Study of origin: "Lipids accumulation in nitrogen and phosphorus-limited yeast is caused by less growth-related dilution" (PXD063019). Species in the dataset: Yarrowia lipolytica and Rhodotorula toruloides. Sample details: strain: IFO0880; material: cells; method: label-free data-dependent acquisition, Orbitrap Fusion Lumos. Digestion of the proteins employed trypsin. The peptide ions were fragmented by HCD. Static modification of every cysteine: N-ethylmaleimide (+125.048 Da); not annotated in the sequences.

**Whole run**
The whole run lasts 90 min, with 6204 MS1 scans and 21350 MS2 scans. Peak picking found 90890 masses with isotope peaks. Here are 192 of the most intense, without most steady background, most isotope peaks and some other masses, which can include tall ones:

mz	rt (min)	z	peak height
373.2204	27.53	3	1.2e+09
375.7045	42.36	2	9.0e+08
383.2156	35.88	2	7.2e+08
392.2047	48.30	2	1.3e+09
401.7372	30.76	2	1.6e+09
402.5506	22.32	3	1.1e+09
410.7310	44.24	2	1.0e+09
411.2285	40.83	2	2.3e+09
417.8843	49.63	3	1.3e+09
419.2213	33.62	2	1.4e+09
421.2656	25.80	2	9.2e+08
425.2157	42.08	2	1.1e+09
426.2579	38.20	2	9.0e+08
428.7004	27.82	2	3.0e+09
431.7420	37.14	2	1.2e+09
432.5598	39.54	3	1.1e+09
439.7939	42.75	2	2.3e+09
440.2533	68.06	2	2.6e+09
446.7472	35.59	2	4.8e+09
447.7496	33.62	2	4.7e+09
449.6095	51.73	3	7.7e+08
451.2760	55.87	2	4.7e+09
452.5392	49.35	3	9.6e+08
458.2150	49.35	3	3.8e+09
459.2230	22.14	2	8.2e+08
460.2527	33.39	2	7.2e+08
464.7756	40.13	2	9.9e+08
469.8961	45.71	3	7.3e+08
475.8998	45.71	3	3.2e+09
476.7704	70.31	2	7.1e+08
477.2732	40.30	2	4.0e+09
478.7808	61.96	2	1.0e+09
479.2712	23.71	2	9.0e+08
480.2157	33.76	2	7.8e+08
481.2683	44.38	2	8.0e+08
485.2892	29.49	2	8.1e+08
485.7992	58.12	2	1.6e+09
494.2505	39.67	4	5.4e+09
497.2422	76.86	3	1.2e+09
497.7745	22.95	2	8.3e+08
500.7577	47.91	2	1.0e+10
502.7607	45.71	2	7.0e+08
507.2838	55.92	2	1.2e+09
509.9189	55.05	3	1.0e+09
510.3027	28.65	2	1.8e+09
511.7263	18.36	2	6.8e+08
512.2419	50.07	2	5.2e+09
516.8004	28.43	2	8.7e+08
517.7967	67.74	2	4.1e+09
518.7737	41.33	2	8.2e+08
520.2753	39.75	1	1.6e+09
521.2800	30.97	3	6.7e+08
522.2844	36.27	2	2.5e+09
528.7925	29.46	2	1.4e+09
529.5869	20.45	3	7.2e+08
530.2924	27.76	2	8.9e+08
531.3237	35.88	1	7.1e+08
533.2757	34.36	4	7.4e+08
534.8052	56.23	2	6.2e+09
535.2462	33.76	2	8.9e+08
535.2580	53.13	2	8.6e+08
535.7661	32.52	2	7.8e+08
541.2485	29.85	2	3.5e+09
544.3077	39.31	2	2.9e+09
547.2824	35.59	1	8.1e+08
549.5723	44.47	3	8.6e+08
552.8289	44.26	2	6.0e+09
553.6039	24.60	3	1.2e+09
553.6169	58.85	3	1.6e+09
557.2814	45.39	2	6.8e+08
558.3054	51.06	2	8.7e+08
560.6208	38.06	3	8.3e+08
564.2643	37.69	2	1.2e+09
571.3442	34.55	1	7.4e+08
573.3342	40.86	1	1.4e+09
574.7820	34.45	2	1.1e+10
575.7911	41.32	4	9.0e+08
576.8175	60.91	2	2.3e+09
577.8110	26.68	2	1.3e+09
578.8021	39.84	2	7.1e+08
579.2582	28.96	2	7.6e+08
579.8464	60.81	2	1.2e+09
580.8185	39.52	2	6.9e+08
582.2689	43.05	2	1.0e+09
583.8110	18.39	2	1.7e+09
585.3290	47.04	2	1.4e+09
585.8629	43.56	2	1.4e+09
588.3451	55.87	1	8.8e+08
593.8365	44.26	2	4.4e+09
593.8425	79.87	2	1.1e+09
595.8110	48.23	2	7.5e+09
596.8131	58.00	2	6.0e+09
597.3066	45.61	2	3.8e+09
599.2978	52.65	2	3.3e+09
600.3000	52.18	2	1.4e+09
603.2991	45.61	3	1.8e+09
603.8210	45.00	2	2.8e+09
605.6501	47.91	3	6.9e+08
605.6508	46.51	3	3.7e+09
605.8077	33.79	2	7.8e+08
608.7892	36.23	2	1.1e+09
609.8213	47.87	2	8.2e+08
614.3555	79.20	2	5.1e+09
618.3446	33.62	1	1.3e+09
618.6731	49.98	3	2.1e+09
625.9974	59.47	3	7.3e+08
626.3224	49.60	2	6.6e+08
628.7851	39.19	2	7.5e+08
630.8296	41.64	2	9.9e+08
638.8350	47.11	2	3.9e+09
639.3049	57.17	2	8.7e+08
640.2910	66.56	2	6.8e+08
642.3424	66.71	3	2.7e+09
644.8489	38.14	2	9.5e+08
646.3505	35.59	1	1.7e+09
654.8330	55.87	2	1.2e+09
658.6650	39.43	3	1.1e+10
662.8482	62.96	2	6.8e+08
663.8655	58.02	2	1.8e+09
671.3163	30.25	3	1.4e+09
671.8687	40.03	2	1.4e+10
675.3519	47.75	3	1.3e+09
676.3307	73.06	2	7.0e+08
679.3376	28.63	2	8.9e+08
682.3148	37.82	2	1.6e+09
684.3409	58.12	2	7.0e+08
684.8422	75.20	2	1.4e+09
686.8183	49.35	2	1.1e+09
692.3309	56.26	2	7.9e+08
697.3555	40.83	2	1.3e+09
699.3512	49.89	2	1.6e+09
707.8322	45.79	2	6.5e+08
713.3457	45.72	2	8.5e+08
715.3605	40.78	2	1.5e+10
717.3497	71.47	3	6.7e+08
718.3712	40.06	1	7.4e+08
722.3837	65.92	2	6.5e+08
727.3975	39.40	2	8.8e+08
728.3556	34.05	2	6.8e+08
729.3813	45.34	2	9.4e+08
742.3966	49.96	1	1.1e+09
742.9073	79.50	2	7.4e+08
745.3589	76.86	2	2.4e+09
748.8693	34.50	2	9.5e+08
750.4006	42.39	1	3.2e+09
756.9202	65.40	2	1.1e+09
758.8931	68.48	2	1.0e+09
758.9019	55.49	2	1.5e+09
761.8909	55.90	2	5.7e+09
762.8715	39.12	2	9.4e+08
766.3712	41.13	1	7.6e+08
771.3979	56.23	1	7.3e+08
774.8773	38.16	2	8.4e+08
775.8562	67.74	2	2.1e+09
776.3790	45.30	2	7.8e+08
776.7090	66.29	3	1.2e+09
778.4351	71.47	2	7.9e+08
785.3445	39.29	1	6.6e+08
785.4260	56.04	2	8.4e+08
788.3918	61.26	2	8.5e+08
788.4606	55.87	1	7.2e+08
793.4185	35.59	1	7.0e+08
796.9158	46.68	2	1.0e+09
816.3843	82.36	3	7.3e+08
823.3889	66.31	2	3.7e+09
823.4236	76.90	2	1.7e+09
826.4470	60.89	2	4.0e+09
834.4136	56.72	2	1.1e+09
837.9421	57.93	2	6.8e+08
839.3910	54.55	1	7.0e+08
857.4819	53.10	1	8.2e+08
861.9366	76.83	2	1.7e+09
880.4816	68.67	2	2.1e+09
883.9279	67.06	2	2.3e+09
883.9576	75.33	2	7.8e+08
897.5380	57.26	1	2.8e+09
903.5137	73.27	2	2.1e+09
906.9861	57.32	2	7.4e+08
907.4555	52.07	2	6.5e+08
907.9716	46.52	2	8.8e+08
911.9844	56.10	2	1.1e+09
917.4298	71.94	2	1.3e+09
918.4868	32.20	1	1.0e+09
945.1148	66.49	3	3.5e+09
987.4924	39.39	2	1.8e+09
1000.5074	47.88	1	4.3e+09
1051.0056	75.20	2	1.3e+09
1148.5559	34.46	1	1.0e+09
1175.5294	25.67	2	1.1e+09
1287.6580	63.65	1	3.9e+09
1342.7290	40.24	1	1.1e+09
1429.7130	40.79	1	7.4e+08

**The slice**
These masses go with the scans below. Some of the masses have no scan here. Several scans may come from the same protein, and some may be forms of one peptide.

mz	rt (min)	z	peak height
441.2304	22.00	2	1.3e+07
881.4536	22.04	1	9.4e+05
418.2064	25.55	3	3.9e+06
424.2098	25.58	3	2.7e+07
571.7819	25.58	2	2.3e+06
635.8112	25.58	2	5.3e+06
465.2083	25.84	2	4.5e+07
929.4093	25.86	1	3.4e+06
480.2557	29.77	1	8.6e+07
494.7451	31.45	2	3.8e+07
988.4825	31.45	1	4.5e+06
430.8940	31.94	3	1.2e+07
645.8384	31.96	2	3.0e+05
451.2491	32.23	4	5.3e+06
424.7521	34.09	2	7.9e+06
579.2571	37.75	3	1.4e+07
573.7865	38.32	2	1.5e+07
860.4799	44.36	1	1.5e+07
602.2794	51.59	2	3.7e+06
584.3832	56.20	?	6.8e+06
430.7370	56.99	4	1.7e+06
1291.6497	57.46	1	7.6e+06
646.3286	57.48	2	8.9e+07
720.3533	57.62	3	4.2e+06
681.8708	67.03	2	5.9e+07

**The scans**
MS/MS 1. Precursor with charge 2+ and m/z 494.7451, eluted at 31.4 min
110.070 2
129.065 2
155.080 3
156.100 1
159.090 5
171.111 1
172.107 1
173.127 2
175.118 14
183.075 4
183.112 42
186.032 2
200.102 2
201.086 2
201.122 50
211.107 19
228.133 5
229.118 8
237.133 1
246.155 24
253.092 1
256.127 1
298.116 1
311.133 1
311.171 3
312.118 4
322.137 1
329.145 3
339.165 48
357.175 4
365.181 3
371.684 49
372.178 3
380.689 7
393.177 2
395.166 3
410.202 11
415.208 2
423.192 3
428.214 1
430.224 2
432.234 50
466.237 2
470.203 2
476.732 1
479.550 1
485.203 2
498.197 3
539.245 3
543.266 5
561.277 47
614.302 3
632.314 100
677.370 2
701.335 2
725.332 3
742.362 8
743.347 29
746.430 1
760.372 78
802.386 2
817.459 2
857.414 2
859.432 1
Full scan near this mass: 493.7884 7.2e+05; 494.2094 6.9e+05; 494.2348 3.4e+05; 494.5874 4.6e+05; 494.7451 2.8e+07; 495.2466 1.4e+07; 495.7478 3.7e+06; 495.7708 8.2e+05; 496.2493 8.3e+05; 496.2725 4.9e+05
Top hit: EVQAEWAR
Probability: 0.99
Also possible: none
Labelled peaks: 159.090 is W immonium, 172.107 is int QA-28, 175.118 is y1, 183.075 is int AE-18, 200.102 is int QA, 201.086 is int AE, 201.122 is a2, 211.107 is b2-18, 228.133 is int VQ, 229.118 is b2, 246.155 is y2, 311.133 is int QAE-18, 329.145 is int QAE, 339.165 is b3-18, 357.175 is b3, 371.684 is y6-18^2+, 372.178 is y6-17^2+, 380.689 is y6^2+, 410.202 is b4-18, 415.208 is y3-17, 428.214 is b4, 430.224 is y7^2+, 432.234 is y3, 539.245 is b5-18, 543.266 is y4-18, 561.277 is y4, 614.302 is y5-18, 632.314 is y5, 742.362 is y6-18, 760.372 is y6, 859.432 is y7

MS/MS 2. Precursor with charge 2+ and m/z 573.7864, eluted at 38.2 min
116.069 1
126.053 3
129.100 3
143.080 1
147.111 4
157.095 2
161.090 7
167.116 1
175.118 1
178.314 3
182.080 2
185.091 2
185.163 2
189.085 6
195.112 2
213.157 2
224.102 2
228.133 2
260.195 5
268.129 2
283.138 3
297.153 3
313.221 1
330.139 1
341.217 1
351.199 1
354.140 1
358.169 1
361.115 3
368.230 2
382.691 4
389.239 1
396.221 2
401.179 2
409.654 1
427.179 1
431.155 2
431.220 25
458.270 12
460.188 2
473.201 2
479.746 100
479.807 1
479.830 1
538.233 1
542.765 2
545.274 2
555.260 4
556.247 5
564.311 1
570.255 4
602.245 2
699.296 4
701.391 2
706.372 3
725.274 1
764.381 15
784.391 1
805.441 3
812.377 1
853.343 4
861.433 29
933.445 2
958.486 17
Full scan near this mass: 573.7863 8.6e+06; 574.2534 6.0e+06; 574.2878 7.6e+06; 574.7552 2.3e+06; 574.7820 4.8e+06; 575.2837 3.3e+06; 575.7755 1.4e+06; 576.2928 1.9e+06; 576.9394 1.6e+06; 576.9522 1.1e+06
Top hit: TSPPPYDELK
Probability: 0.90
Also possible: none
Labelled peaks: 129.100 is y1-18, 147.111 is y1, 157.095 is int SP-28, 161.090 is a2, 167.116 is int PP-28, 185.091 is int SP, 189.085 is b2, 195.112 is int PP, 260.195 is y2, 268.129 is b3-18, 382.691 is y6^2+, 389.239 is y3, 431.220 is y7^2+, 473.201 is int PPYD, 479.746 is y8^2+, 570.255 is int PPPYD, 602.245 is int PPYDE, 699.296 is int PPPYDE, 764.381 is y6, 861.433 is y7, 958.486 is y8

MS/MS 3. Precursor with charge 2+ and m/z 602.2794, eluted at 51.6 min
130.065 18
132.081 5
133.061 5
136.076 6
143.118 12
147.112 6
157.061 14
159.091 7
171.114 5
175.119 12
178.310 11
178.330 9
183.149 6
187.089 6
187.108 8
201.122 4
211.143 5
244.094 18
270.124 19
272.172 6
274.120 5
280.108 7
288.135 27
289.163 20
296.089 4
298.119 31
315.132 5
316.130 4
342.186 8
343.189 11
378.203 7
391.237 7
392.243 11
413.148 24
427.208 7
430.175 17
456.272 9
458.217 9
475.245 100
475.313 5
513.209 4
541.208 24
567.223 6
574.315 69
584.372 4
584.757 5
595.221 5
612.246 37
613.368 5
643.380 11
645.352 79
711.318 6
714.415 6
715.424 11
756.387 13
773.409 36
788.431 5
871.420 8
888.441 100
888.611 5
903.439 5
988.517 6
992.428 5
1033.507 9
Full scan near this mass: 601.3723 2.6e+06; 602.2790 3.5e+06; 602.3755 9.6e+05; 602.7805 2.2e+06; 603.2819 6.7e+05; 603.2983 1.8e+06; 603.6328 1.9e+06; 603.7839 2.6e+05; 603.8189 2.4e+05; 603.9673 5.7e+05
Top hit: EWDQAVWNR
Probability: 0.99
Also possible: none
Labelled peaks: 143.118 is int AV-28, 159.091 is W immonium, 171.114 is int AV, 175.119 is y1, 244.094 is int DQ, 288.135 is a2, 289.163 is y2, 298.119 is b2-18, 315.132 is int DQA, 316.130 is b2, 413.148 is b3-18, 430.175 is int WDQ, 458.217 is y3-17, 475.245 is y3, 541.208 is b4-18, 574.315 is y4, 612.246 is b5-18, 645.352 is y5, 711.318 is b6-18, 756.387 is y6-17, 773.409 is y6, 871.420 is y7-17, 888.441 is y7

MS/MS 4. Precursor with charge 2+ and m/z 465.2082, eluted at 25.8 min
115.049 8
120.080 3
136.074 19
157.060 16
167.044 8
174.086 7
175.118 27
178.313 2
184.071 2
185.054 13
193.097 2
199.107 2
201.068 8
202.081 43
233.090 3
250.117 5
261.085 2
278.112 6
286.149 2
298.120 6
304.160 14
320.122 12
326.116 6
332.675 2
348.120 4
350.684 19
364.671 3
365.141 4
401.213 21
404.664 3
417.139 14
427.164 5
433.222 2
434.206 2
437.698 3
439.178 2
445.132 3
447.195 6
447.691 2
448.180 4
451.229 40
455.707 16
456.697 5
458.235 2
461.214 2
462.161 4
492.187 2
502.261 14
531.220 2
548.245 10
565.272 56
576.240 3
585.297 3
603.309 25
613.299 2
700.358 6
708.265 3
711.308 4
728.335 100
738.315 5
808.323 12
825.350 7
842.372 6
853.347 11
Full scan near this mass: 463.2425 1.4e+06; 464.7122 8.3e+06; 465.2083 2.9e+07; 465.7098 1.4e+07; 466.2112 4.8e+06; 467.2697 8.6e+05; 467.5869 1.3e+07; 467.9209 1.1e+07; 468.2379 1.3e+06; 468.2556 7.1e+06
Top hit: SNYNFER
Probability: 0.99
Also possible: none
Labelled peaks: 120.080 is F immonium, 136.074 is Y immonium, 174.086 is a2, 175.118 is y1, 184.071 is b2-18, 185.054 is b2-17, 202.081 is b2, 250.117 is int NY-28, 278.112 is int NY, 286.149 is y2-18, 304.160 is y2, 348.120 is b3-17, 364.671 is y5^2+, 365.141 is b3, 433.222 is y3-18, 434.206 is y3-17, 451.229 is y3, 456.697 is prec-17^2+, 462.161 is b4-17, 548.245 is y4-17, 565.272 is y4, 711.308 is y5-17, 728.335 is y5, 825.350 is y6-17, 842.372 is y6

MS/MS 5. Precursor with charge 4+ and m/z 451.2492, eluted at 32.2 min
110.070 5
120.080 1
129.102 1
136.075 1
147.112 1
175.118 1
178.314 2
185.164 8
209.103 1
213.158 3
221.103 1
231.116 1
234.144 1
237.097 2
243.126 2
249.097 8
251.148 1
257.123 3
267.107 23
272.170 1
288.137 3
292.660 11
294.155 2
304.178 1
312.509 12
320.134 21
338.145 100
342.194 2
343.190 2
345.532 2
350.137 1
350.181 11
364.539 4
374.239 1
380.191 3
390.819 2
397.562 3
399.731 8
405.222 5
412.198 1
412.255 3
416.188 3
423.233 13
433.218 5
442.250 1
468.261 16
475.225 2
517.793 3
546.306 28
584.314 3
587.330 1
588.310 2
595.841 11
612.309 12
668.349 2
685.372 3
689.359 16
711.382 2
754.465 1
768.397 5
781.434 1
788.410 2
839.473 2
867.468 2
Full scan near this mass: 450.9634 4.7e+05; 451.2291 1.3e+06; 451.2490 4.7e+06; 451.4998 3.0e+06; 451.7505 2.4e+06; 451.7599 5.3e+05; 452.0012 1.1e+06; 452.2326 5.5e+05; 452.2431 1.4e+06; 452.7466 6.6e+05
Top hit: SDRGPVVGVHLAGERPR
Probability: 0.99
Also possible: none
Labelled peaks: 110.070 is H immonium, 175.118 is y1, 257.123 is b5^2+, 272.170 is y2, 294.155 is int GVH, 312.509 is y8^3+, 343.190 is y6^2+, 345.532 is y9^3+, 364.539 is y10^3+, 397.562 is y11^3+, 399.731 is y7^2+, 416.188 is b4, 468.261 is y8^2+, 517.793 is y9^2+, 546.306 is y10^2+, 584.314 is a6, 587.330 is y11-17^2+, 595.841 is y11^2+, 612.309 is b6, 668.349 is y6-17, 685.372 is y6, 711.382 is b7, 768.397 is b8, 781.434 is y7-17, 839.473 is a9, 867.468 is b9

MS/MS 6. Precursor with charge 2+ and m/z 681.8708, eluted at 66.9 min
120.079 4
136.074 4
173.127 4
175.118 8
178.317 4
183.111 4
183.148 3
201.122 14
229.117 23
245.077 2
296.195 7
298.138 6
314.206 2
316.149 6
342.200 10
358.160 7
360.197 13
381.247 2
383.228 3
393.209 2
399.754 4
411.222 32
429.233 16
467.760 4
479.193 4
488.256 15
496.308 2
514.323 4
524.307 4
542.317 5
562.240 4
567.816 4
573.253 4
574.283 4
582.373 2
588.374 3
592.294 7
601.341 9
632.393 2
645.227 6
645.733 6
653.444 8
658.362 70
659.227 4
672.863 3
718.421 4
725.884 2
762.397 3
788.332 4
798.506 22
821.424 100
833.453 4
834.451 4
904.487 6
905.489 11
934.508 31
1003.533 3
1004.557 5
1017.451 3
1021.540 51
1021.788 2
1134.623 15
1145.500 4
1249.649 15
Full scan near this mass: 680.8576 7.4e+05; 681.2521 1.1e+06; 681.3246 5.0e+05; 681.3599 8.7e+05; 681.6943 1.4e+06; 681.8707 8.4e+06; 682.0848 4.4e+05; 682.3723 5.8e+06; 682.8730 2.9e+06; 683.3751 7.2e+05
Top hit: IDLSLYGIQGQR
Probability: 0.99
Also possible: none
Labelled peaks: 136.074 is Y immonium, 175.118 is y1, 201.122 is a2, 229.117 is b2, 298.138 is int DLS-18, 314.206 is a3, 316.149 is int DLS, 342.200 is b3, 360.197 is y3, 429.233 is b4, 467.760 is y8^2+, 488.256 is y4, 514.323 is a5, 524.307 is b5-18, 542.317 is b5, 567.816 is y10^2+, 601.341 is y5, 658.362 is y6, 672.863 is prec-18^2+, 762.397 is b7, 821.424 is y7, 934.508 is y8, 1003.533 is b9, 1021.540 is y9, 1134.623 is y10, 1249.649 is y11
Probably mixed in: LDEVADSPLVFR/2 at m/z 680.86, with 358.160 is b3, 718.421 is y6, 833.453 is y7, 904.487 is y8

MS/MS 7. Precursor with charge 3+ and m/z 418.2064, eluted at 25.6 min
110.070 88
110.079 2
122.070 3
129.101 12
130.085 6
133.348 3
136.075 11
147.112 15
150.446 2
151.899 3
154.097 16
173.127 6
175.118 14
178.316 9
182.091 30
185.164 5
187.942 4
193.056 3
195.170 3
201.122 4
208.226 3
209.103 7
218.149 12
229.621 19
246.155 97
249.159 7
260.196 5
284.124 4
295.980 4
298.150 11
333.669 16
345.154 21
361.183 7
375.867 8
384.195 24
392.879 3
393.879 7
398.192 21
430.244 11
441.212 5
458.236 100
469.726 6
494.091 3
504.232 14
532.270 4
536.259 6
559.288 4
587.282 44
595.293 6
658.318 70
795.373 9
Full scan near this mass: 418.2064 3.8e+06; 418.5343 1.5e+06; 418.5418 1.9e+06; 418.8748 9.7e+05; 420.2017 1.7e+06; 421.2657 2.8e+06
Top hit: no confident match

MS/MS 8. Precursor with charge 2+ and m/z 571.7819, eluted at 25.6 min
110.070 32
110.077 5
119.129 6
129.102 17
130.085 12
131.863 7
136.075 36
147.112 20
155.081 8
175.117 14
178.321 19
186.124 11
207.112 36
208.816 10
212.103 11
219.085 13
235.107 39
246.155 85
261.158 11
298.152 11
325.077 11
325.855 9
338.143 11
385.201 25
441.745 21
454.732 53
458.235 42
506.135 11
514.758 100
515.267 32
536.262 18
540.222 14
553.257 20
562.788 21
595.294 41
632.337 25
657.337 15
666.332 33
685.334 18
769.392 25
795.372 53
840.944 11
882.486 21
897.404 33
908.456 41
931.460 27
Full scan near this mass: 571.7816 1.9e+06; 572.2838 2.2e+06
Top hit: AYLEAHPDAR
Probability: 0.99
Also possible: none
Labelled peaks: 110.070 is H immonium, 136.075 is Y immonium, 175.117 is y1, 207.112 is a2, 235.107 is b2, 246.155 is y2, 298.152 is y5^2+, 338.143 is int EAH, 454.732 is y8^2+, 458.235 is y4, 536.262 is y9^2+, 595.294 is y5, 657.337 is a6, 666.332 is y6, 685.334 is b6, 795.372 is y7, 897.404 is b8, 908.456 is y8

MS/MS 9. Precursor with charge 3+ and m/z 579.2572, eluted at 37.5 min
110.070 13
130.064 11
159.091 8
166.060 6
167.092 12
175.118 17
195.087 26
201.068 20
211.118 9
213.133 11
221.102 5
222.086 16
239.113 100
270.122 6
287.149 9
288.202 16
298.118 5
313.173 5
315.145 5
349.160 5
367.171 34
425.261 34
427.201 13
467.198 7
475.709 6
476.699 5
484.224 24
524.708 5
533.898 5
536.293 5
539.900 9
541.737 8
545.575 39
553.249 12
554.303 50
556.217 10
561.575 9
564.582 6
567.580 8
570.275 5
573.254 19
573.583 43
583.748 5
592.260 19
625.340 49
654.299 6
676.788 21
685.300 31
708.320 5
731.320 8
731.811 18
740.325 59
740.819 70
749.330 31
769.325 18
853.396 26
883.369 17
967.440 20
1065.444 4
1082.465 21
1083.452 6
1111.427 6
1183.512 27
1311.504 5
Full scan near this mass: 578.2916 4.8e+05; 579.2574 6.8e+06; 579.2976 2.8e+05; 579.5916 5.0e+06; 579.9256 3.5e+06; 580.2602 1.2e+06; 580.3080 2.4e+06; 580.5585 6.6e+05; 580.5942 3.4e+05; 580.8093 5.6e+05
Top hit: THQWTDNCAEHLR
Probability: 0.99
Also possible: none
Labelled peaks: 110.070 is H immonium, 159.091 is W immonium, 175.118 is y1, 211.118 is a2, 213.133 is y3^2+, 221.102 is b2-18, 239.113 is b2, 287.149 is int QW-28, 288.202 is y2, 313.173 is y5^2+, 315.145 is int QW, 349.160 is b3-18, 367.171 is b3, 425.261 is y3, 427.201 is y6^2+, 475.709 is y7-17^2+, 484.224 is y7^2+, 536.293 is y4-18, 541.737 is y8^2+, 545.575 is y12^3+, 553.249 is b4, 554.303 is y4, 556.217 is b8^2+, 573.254 is prec-18^3+, 573.583 is prec-17^3+, 583.748 is y9-17^2+, 592.260 is y9^2+, 625.340 is y5, 654.299 is b5, 676.788 is y10-17^2+, 685.300 is y10^2+, 740.325 is y11-18^2+, 740.819 is y11-17^2+, 749.330 is y11^2+, 769.325 is b6, 853.396 is y6, 883.369 is b7, 967.440 is y7, 1065.444 is y8-17, 1082.465 is y8, 1111.427 is b8, 1183.512 is y9, 1311.504 is b10

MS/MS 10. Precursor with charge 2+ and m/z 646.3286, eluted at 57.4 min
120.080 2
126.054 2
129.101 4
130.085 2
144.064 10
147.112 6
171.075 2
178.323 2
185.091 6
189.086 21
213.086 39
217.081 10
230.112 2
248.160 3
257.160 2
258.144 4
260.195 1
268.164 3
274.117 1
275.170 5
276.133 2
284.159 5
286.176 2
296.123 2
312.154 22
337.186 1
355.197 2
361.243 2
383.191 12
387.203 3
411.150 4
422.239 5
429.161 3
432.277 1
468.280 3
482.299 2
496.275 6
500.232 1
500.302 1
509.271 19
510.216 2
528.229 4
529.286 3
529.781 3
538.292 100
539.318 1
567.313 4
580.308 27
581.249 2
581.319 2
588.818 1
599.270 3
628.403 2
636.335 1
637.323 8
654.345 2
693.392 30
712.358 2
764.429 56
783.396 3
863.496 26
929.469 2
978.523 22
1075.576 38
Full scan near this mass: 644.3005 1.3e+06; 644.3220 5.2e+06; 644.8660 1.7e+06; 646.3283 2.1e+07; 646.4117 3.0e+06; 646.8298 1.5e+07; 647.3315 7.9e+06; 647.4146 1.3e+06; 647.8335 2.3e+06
Top hit: DTPDVALASFQK
Probability: 0.99
Also possible: none
Labelled peaks: 120.080 is F immonium, 129.101 is y1-18, 130.085 is y1-17, 147.112 is y1, 185.091 is int PD-28, 189.086 is a2, 213.086 is int PD, 217.081 is b2, 257.160 is y2-18, 258.144 is y2-17, 275.170 is y2, 276.133 is int FQ, 296.123 is b3-18, 312.154 is int PDV, 383.191 is int PDVA, 411.150 is b4-18, 422.239 is y3, 429.161 is b4, 496.275 is int PDVAL, 500.232 is a5, 509.271 is y4, 510.216 is b5-18, 528.229 is b5, 529.286 is y10-18^2+, 529.781 is y10-17^2+, 538.292 is y10^2+, 567.313 is int PDVALA, 580.308 is y5, 588.818 is y11^2+, 599.270 is b6, 637.323 is prec-18^2+, 693.392 is y6, 764.429 is y7, 863.496 is y8, 978.523 is y9, 1075.576 is y10

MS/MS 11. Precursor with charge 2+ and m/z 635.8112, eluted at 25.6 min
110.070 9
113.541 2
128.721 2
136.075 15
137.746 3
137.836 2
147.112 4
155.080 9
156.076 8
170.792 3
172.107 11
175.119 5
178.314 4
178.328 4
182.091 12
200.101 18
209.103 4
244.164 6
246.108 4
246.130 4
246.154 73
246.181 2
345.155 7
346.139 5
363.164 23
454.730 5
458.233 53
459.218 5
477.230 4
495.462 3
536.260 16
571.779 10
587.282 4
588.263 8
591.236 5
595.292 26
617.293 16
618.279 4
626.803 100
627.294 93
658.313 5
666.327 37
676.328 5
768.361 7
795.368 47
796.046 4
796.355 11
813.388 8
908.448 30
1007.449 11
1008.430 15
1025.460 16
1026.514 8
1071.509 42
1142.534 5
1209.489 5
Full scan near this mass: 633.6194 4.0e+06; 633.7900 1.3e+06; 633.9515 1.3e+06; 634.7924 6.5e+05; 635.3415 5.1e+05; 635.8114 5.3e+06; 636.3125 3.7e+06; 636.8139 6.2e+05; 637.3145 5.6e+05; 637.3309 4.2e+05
Compared with scan 8, the neutral mass is about 128.06 Da heavier. The two peak together, so the shorter may have broken off the longer in the ion source. Shared peaks include that scan's y2, y4, y5, y6, y7, y8, y8^2+ and y9^2+. Moved by the same mass: scan 8's b2 to 363.164 (b3 here), b6 to 813.388 (b7 here), b8 to 1025.460 (b9 here).
Top hit: QAYLEAHPDAR
Probability: 0.99
Also possible: none
Labelled peaks: 110.070 is H immonium, 136.075 is Y immonium, 172.107 is a2, 175.119 is y1, 182.091 is b2-18, 200.101 is b2, 209.103 is int AH, 246.154 is y2, 345.155 is b3-18, 346.139 is b3-17, 363.164 is b3, 454.730 is y8^2+, 458.233 is y4, 459.218 is b4-17, 477.230 is int AYLE, 536.260 is y9^2+, 571.779 is y10^2+, 587.282 is b5-18, 588.263 is b5-17, 595.292 is y5, 626.803 is prec-18^2+, 627.294 is prec-17^2+, 658.313 is b6-18, 666.327 is y6, 676.328 is b6, 795.368 is y7, 796.355 is b7-17, 813.388 is b7, 908.448 is y8, 1007.449 is b9-18, 1008.430 is b9-17, 1025.460 is b9, 1071.509 is y9

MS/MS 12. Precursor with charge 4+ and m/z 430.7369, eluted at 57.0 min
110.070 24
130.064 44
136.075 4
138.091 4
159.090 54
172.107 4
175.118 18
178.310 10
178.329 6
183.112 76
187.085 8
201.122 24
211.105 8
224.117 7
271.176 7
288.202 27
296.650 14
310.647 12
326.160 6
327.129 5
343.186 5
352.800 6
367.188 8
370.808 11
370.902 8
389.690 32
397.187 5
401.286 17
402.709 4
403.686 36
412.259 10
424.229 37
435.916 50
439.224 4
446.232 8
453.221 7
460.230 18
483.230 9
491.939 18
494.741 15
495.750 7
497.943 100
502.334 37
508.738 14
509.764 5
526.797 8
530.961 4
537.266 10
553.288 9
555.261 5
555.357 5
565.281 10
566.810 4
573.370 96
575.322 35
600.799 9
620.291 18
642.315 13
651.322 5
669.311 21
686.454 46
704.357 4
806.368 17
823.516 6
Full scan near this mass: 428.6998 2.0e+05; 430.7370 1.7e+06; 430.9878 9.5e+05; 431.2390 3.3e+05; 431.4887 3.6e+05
Top hit: EVWRPNDHLATLIR
Probability: 0.99
Also possible: none
Labelled peaks: 110.070 is H immonium, 159.090 is W immonium, 175.118 is y1, 201.122 is a2, 211.105 is b2-18, 271.176 is y2-17, 288.202 is y2, 327.129 is int PND, 343.186 is int WR, 397.187 is b3-18, 401.286 is y3, 412.259 is y7^2+, 435.916 is y11^3+, 483.230 is int RPND, 497.943 is y12^3+, 502.334 is y4, 508.738 is b8-18^2+, 526.797 is y9^2+, 530.961 is y13^3+, 553.288 is b4-18, 555.357 is y5-18, 565.281 is b9-18^2+, 566.810 is y10-17^2+, 573.370 is y5, 575.322 is y10^2+, 600.799 is b10-18^2+, 651.322 is b5-17, 686.454 is y6, 823.516 is y7

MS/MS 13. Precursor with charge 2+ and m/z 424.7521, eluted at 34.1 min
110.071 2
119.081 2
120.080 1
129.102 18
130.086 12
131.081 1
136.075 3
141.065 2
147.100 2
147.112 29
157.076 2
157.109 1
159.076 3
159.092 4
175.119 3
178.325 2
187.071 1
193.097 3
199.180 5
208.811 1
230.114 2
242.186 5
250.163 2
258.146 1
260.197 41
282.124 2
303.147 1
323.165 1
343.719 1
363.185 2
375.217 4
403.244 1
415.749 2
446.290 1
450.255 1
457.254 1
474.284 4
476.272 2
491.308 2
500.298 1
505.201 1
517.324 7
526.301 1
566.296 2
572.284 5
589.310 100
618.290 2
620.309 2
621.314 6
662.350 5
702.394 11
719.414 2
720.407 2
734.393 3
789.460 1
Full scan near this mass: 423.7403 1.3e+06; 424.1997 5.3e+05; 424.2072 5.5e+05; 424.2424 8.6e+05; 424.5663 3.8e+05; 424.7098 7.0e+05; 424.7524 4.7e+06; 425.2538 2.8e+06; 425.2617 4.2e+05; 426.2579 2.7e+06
Top hit: RAFVDLK
Probability: 0.90
Also possible: none
Labelled peaks: 120.080 is F immonium, 129.102 is y1-18, 130.086 is y1-17, 147.112 is y1, 242.186 is y2-18, 260.197 is y2, 375.217 is b3, 415.749 is prec-18^2+, 446.290 is a4, 457.254 is b4-17, 474.284 is b4, 572.284 is b5-17, 589.310 is b5, 702.394 is b6

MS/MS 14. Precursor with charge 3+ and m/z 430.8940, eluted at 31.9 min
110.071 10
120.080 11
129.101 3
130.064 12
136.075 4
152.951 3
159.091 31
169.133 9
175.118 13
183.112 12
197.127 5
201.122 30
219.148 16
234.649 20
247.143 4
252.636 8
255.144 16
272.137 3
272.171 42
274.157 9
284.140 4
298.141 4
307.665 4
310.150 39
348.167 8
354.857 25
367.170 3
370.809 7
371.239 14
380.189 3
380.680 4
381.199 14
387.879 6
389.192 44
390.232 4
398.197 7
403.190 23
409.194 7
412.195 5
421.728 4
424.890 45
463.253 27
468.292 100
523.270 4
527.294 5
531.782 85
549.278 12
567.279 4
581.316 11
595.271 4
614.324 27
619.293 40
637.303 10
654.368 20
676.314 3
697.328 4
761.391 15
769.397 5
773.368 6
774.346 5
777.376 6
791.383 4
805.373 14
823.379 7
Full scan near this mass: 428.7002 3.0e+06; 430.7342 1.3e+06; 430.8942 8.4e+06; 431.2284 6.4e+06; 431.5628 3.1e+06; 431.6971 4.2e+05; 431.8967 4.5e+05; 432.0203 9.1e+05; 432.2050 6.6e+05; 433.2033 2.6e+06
Top hit: EVHRDWPVPR
Probability: 0.99
Also possible: none
Labelled peaks: 110.071 is H immonium, 159.091 is W immonium, 169.133 is int PV-28, 175.118 is y1, 197.127 is int PV, 201.122 is a2, 234.649 is y4^2+, 252.636 is b4-18^2+, 255.144 is y2-17, 272.171 is y2, 284.140 is int WP, 310.150 is b5-18^2+, 348.167 is b3-18, 354.857 is y8^3+, 371.239 is y3, 387.879 is y9^3+, 403.190 is b6-18^2+, 409.194 is int HRD, 412.195 is b6^2+, 424.890 is prec-18^3+, 463.253 is y7^2+, 468.292 is y4, 523.270 is y8-17^2+, 531.782 is y8^2+, 581.316 is y9^2+, 595.271 is int HRDW, 619.293 is b5-18, 637.303 is b5, 654.368 is y5, 769.397 is y6, 805.373 is b6-18, 823.379 is b6

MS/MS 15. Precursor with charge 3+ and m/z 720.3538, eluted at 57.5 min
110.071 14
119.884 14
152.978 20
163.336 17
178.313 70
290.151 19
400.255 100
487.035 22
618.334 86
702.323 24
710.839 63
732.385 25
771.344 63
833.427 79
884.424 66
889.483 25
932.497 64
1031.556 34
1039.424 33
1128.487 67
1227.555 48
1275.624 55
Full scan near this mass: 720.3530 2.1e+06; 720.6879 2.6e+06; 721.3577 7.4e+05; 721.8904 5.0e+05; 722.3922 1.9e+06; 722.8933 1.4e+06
Top hit: HYGVENAIDEVVTNPAQFR
Probability: 0.90
Also possible: none
Labelled peaks: 110.071 is H immonium, 618.334 is y5, 732.385 is y6, 771.344 is b7, 833.427 is y7, 884.424 is b8, 932.497 is y8, 1031.556 is y9, 1128.487 is b10, 1227.555 is b11, 1275.624 is y11

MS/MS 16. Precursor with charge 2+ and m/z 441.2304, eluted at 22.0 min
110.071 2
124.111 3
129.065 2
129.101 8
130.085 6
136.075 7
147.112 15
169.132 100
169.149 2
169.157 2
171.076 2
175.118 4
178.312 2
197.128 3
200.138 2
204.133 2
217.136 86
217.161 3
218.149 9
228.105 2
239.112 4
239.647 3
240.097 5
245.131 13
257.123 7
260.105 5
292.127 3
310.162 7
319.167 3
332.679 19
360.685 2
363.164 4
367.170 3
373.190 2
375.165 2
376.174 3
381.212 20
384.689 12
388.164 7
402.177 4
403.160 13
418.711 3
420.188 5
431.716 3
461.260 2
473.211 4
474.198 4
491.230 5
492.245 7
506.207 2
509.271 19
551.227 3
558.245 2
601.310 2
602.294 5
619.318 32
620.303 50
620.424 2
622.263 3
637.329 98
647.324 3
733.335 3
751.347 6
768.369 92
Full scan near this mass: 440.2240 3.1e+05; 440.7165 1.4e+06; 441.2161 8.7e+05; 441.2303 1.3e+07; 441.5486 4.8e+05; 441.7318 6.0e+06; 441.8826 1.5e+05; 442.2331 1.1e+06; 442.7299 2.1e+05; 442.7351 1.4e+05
Top hit: LMQQYAK
Probability: 0.99
Also possible: none
Labelled peaks: 129.101 is y1-18, 130.085 is y1-17, 136.075 is Y immonium, 147.112 is y1, 200.138 is y2-18, 217.136 is a2, 218.149 is y2, 245.131 is b2, 257.123 is int QQ, 260.105 is int MQ, 292.127 is int QY, 319.167 is y5^2+, 363.164 is int QYA, 373.190 is b3, 376.174 is y6-17^2+, 381.212 is y3, 384.689 is y6^2+, 388.164 is int MQQ, 420.188 is int QQY, 492.245 is y4-17, 509.271 is y4, 551.227 is int MQQY, 620.303 is y5-17, 637.329 is y5, 751.347 is y6-17, 768.369 is y6

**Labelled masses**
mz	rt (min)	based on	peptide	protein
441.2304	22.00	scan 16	LMQQYAK	GTP-binding nuclear protein (A0A061AIQ2)
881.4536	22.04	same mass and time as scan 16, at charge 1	LMQQYAK	GTP-binding nuclear protein (A0A061AIQ2)
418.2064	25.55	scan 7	unlabelled	-
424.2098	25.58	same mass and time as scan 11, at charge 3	QAYLEAHPDAR	FMN binding protein (A0A511KEP7)
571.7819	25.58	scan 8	AYLEAHPDAR	FMN binding protein (A0A511KEP7)
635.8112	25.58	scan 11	QAYLEAHPDAR	FMN binding protein (A0A511KEP7)
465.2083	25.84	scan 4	SNYNFER	GTP-binding nuclear protein (A0A061AIQ2)
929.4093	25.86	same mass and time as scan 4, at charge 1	SNYNFER	GTP-binding nuclear protein (A0A061AIQ2)
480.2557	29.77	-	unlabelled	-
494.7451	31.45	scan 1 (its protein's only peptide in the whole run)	EVQAEWAR	RHTO0S19e01882g1_1 (A0A061BL17) (rests on one peptide)
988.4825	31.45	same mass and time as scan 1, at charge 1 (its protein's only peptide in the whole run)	EVQAEWAR	RHTO0S19e01882g1_1 (A0A061BL17) (rests on one peptide)
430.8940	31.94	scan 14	EVHRDWPVPR	FMN binding protein (A0A511KEP7)
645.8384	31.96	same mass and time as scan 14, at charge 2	EVHRDWPVPR	FMN binding protein (A0A511KEP7)
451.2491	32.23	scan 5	SDRGPVVGVHLAGERPR	Proteophosphoglycan 5 (A0A0K3CMB9)
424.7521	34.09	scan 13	RAFVDLK	Pyridoxal phosphate phosphatase PHOSPHO2 (A0A511KBH6)
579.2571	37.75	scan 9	THQWTDNCAEHLR	Pyridoxal phosphate phosphatase PHOSPHO2 (A0A511KBH6)
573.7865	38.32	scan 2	TSPPPYDELK	Proteophosphoglycan 5 (A0A0K3CMB9)
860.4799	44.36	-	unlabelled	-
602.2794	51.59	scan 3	EWDQAVWNR	Proteophosphoglycan 5 (A0A0K3CMB9)
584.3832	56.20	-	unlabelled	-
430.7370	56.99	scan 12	EVWRPNDHLATLIR	Proteophosphoglycan 5 (A0A0K3CMB9)
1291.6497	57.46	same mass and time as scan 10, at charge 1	DTPDVALASFQK	COP9 signalosome complex subunit 2 (A0A0K3C3R4)
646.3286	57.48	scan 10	DTPDVALASFQK	COP9 signalosome complex subunit 2 (A0A0K3C3R4)
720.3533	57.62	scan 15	HYGVENAIDEVVTNPAQFR	Pyridoxal phosphate phosphatase PHOSPHO2 (A0A511KBH6)
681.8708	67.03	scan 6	IDLSLYGIQGQR	Proteophosphoglycan 5 (A0A0K3CMB9)

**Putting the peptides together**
- Scans 2, 3, 5, 6 and 12: 5 peptides of Proteophosphoglycan 5 (FGENESH: predicted gene_12.139, A0A0K3CMB9). These scans cover residues 281-294, 349-377, 448-457 and 484-492 of its 574 residues.
- Scans 4 and 16: 2 peptides of GTP-binding nuclear protein (AAT19DRAFT_8534, A0A061AIQ2). These scans cover residues 153-159 and 193-199 of its 217 residues.
- Scans 8, 11 and 14: 3 peptides of FMN binding protein (Rt10032_c05g2462, A0A511KEP7). These scans cover residues 145-155 and 208-217 of its 266 residues.
- Scans 9, 13 and 15: 3 peptides of Pyridoxal phosphate phosphatase PHOSPHO2 (Rt10032_c04g1740, A0A511KBH6). These scans cover residues 70-82, 109-115 and 141-159 of its 275 residues.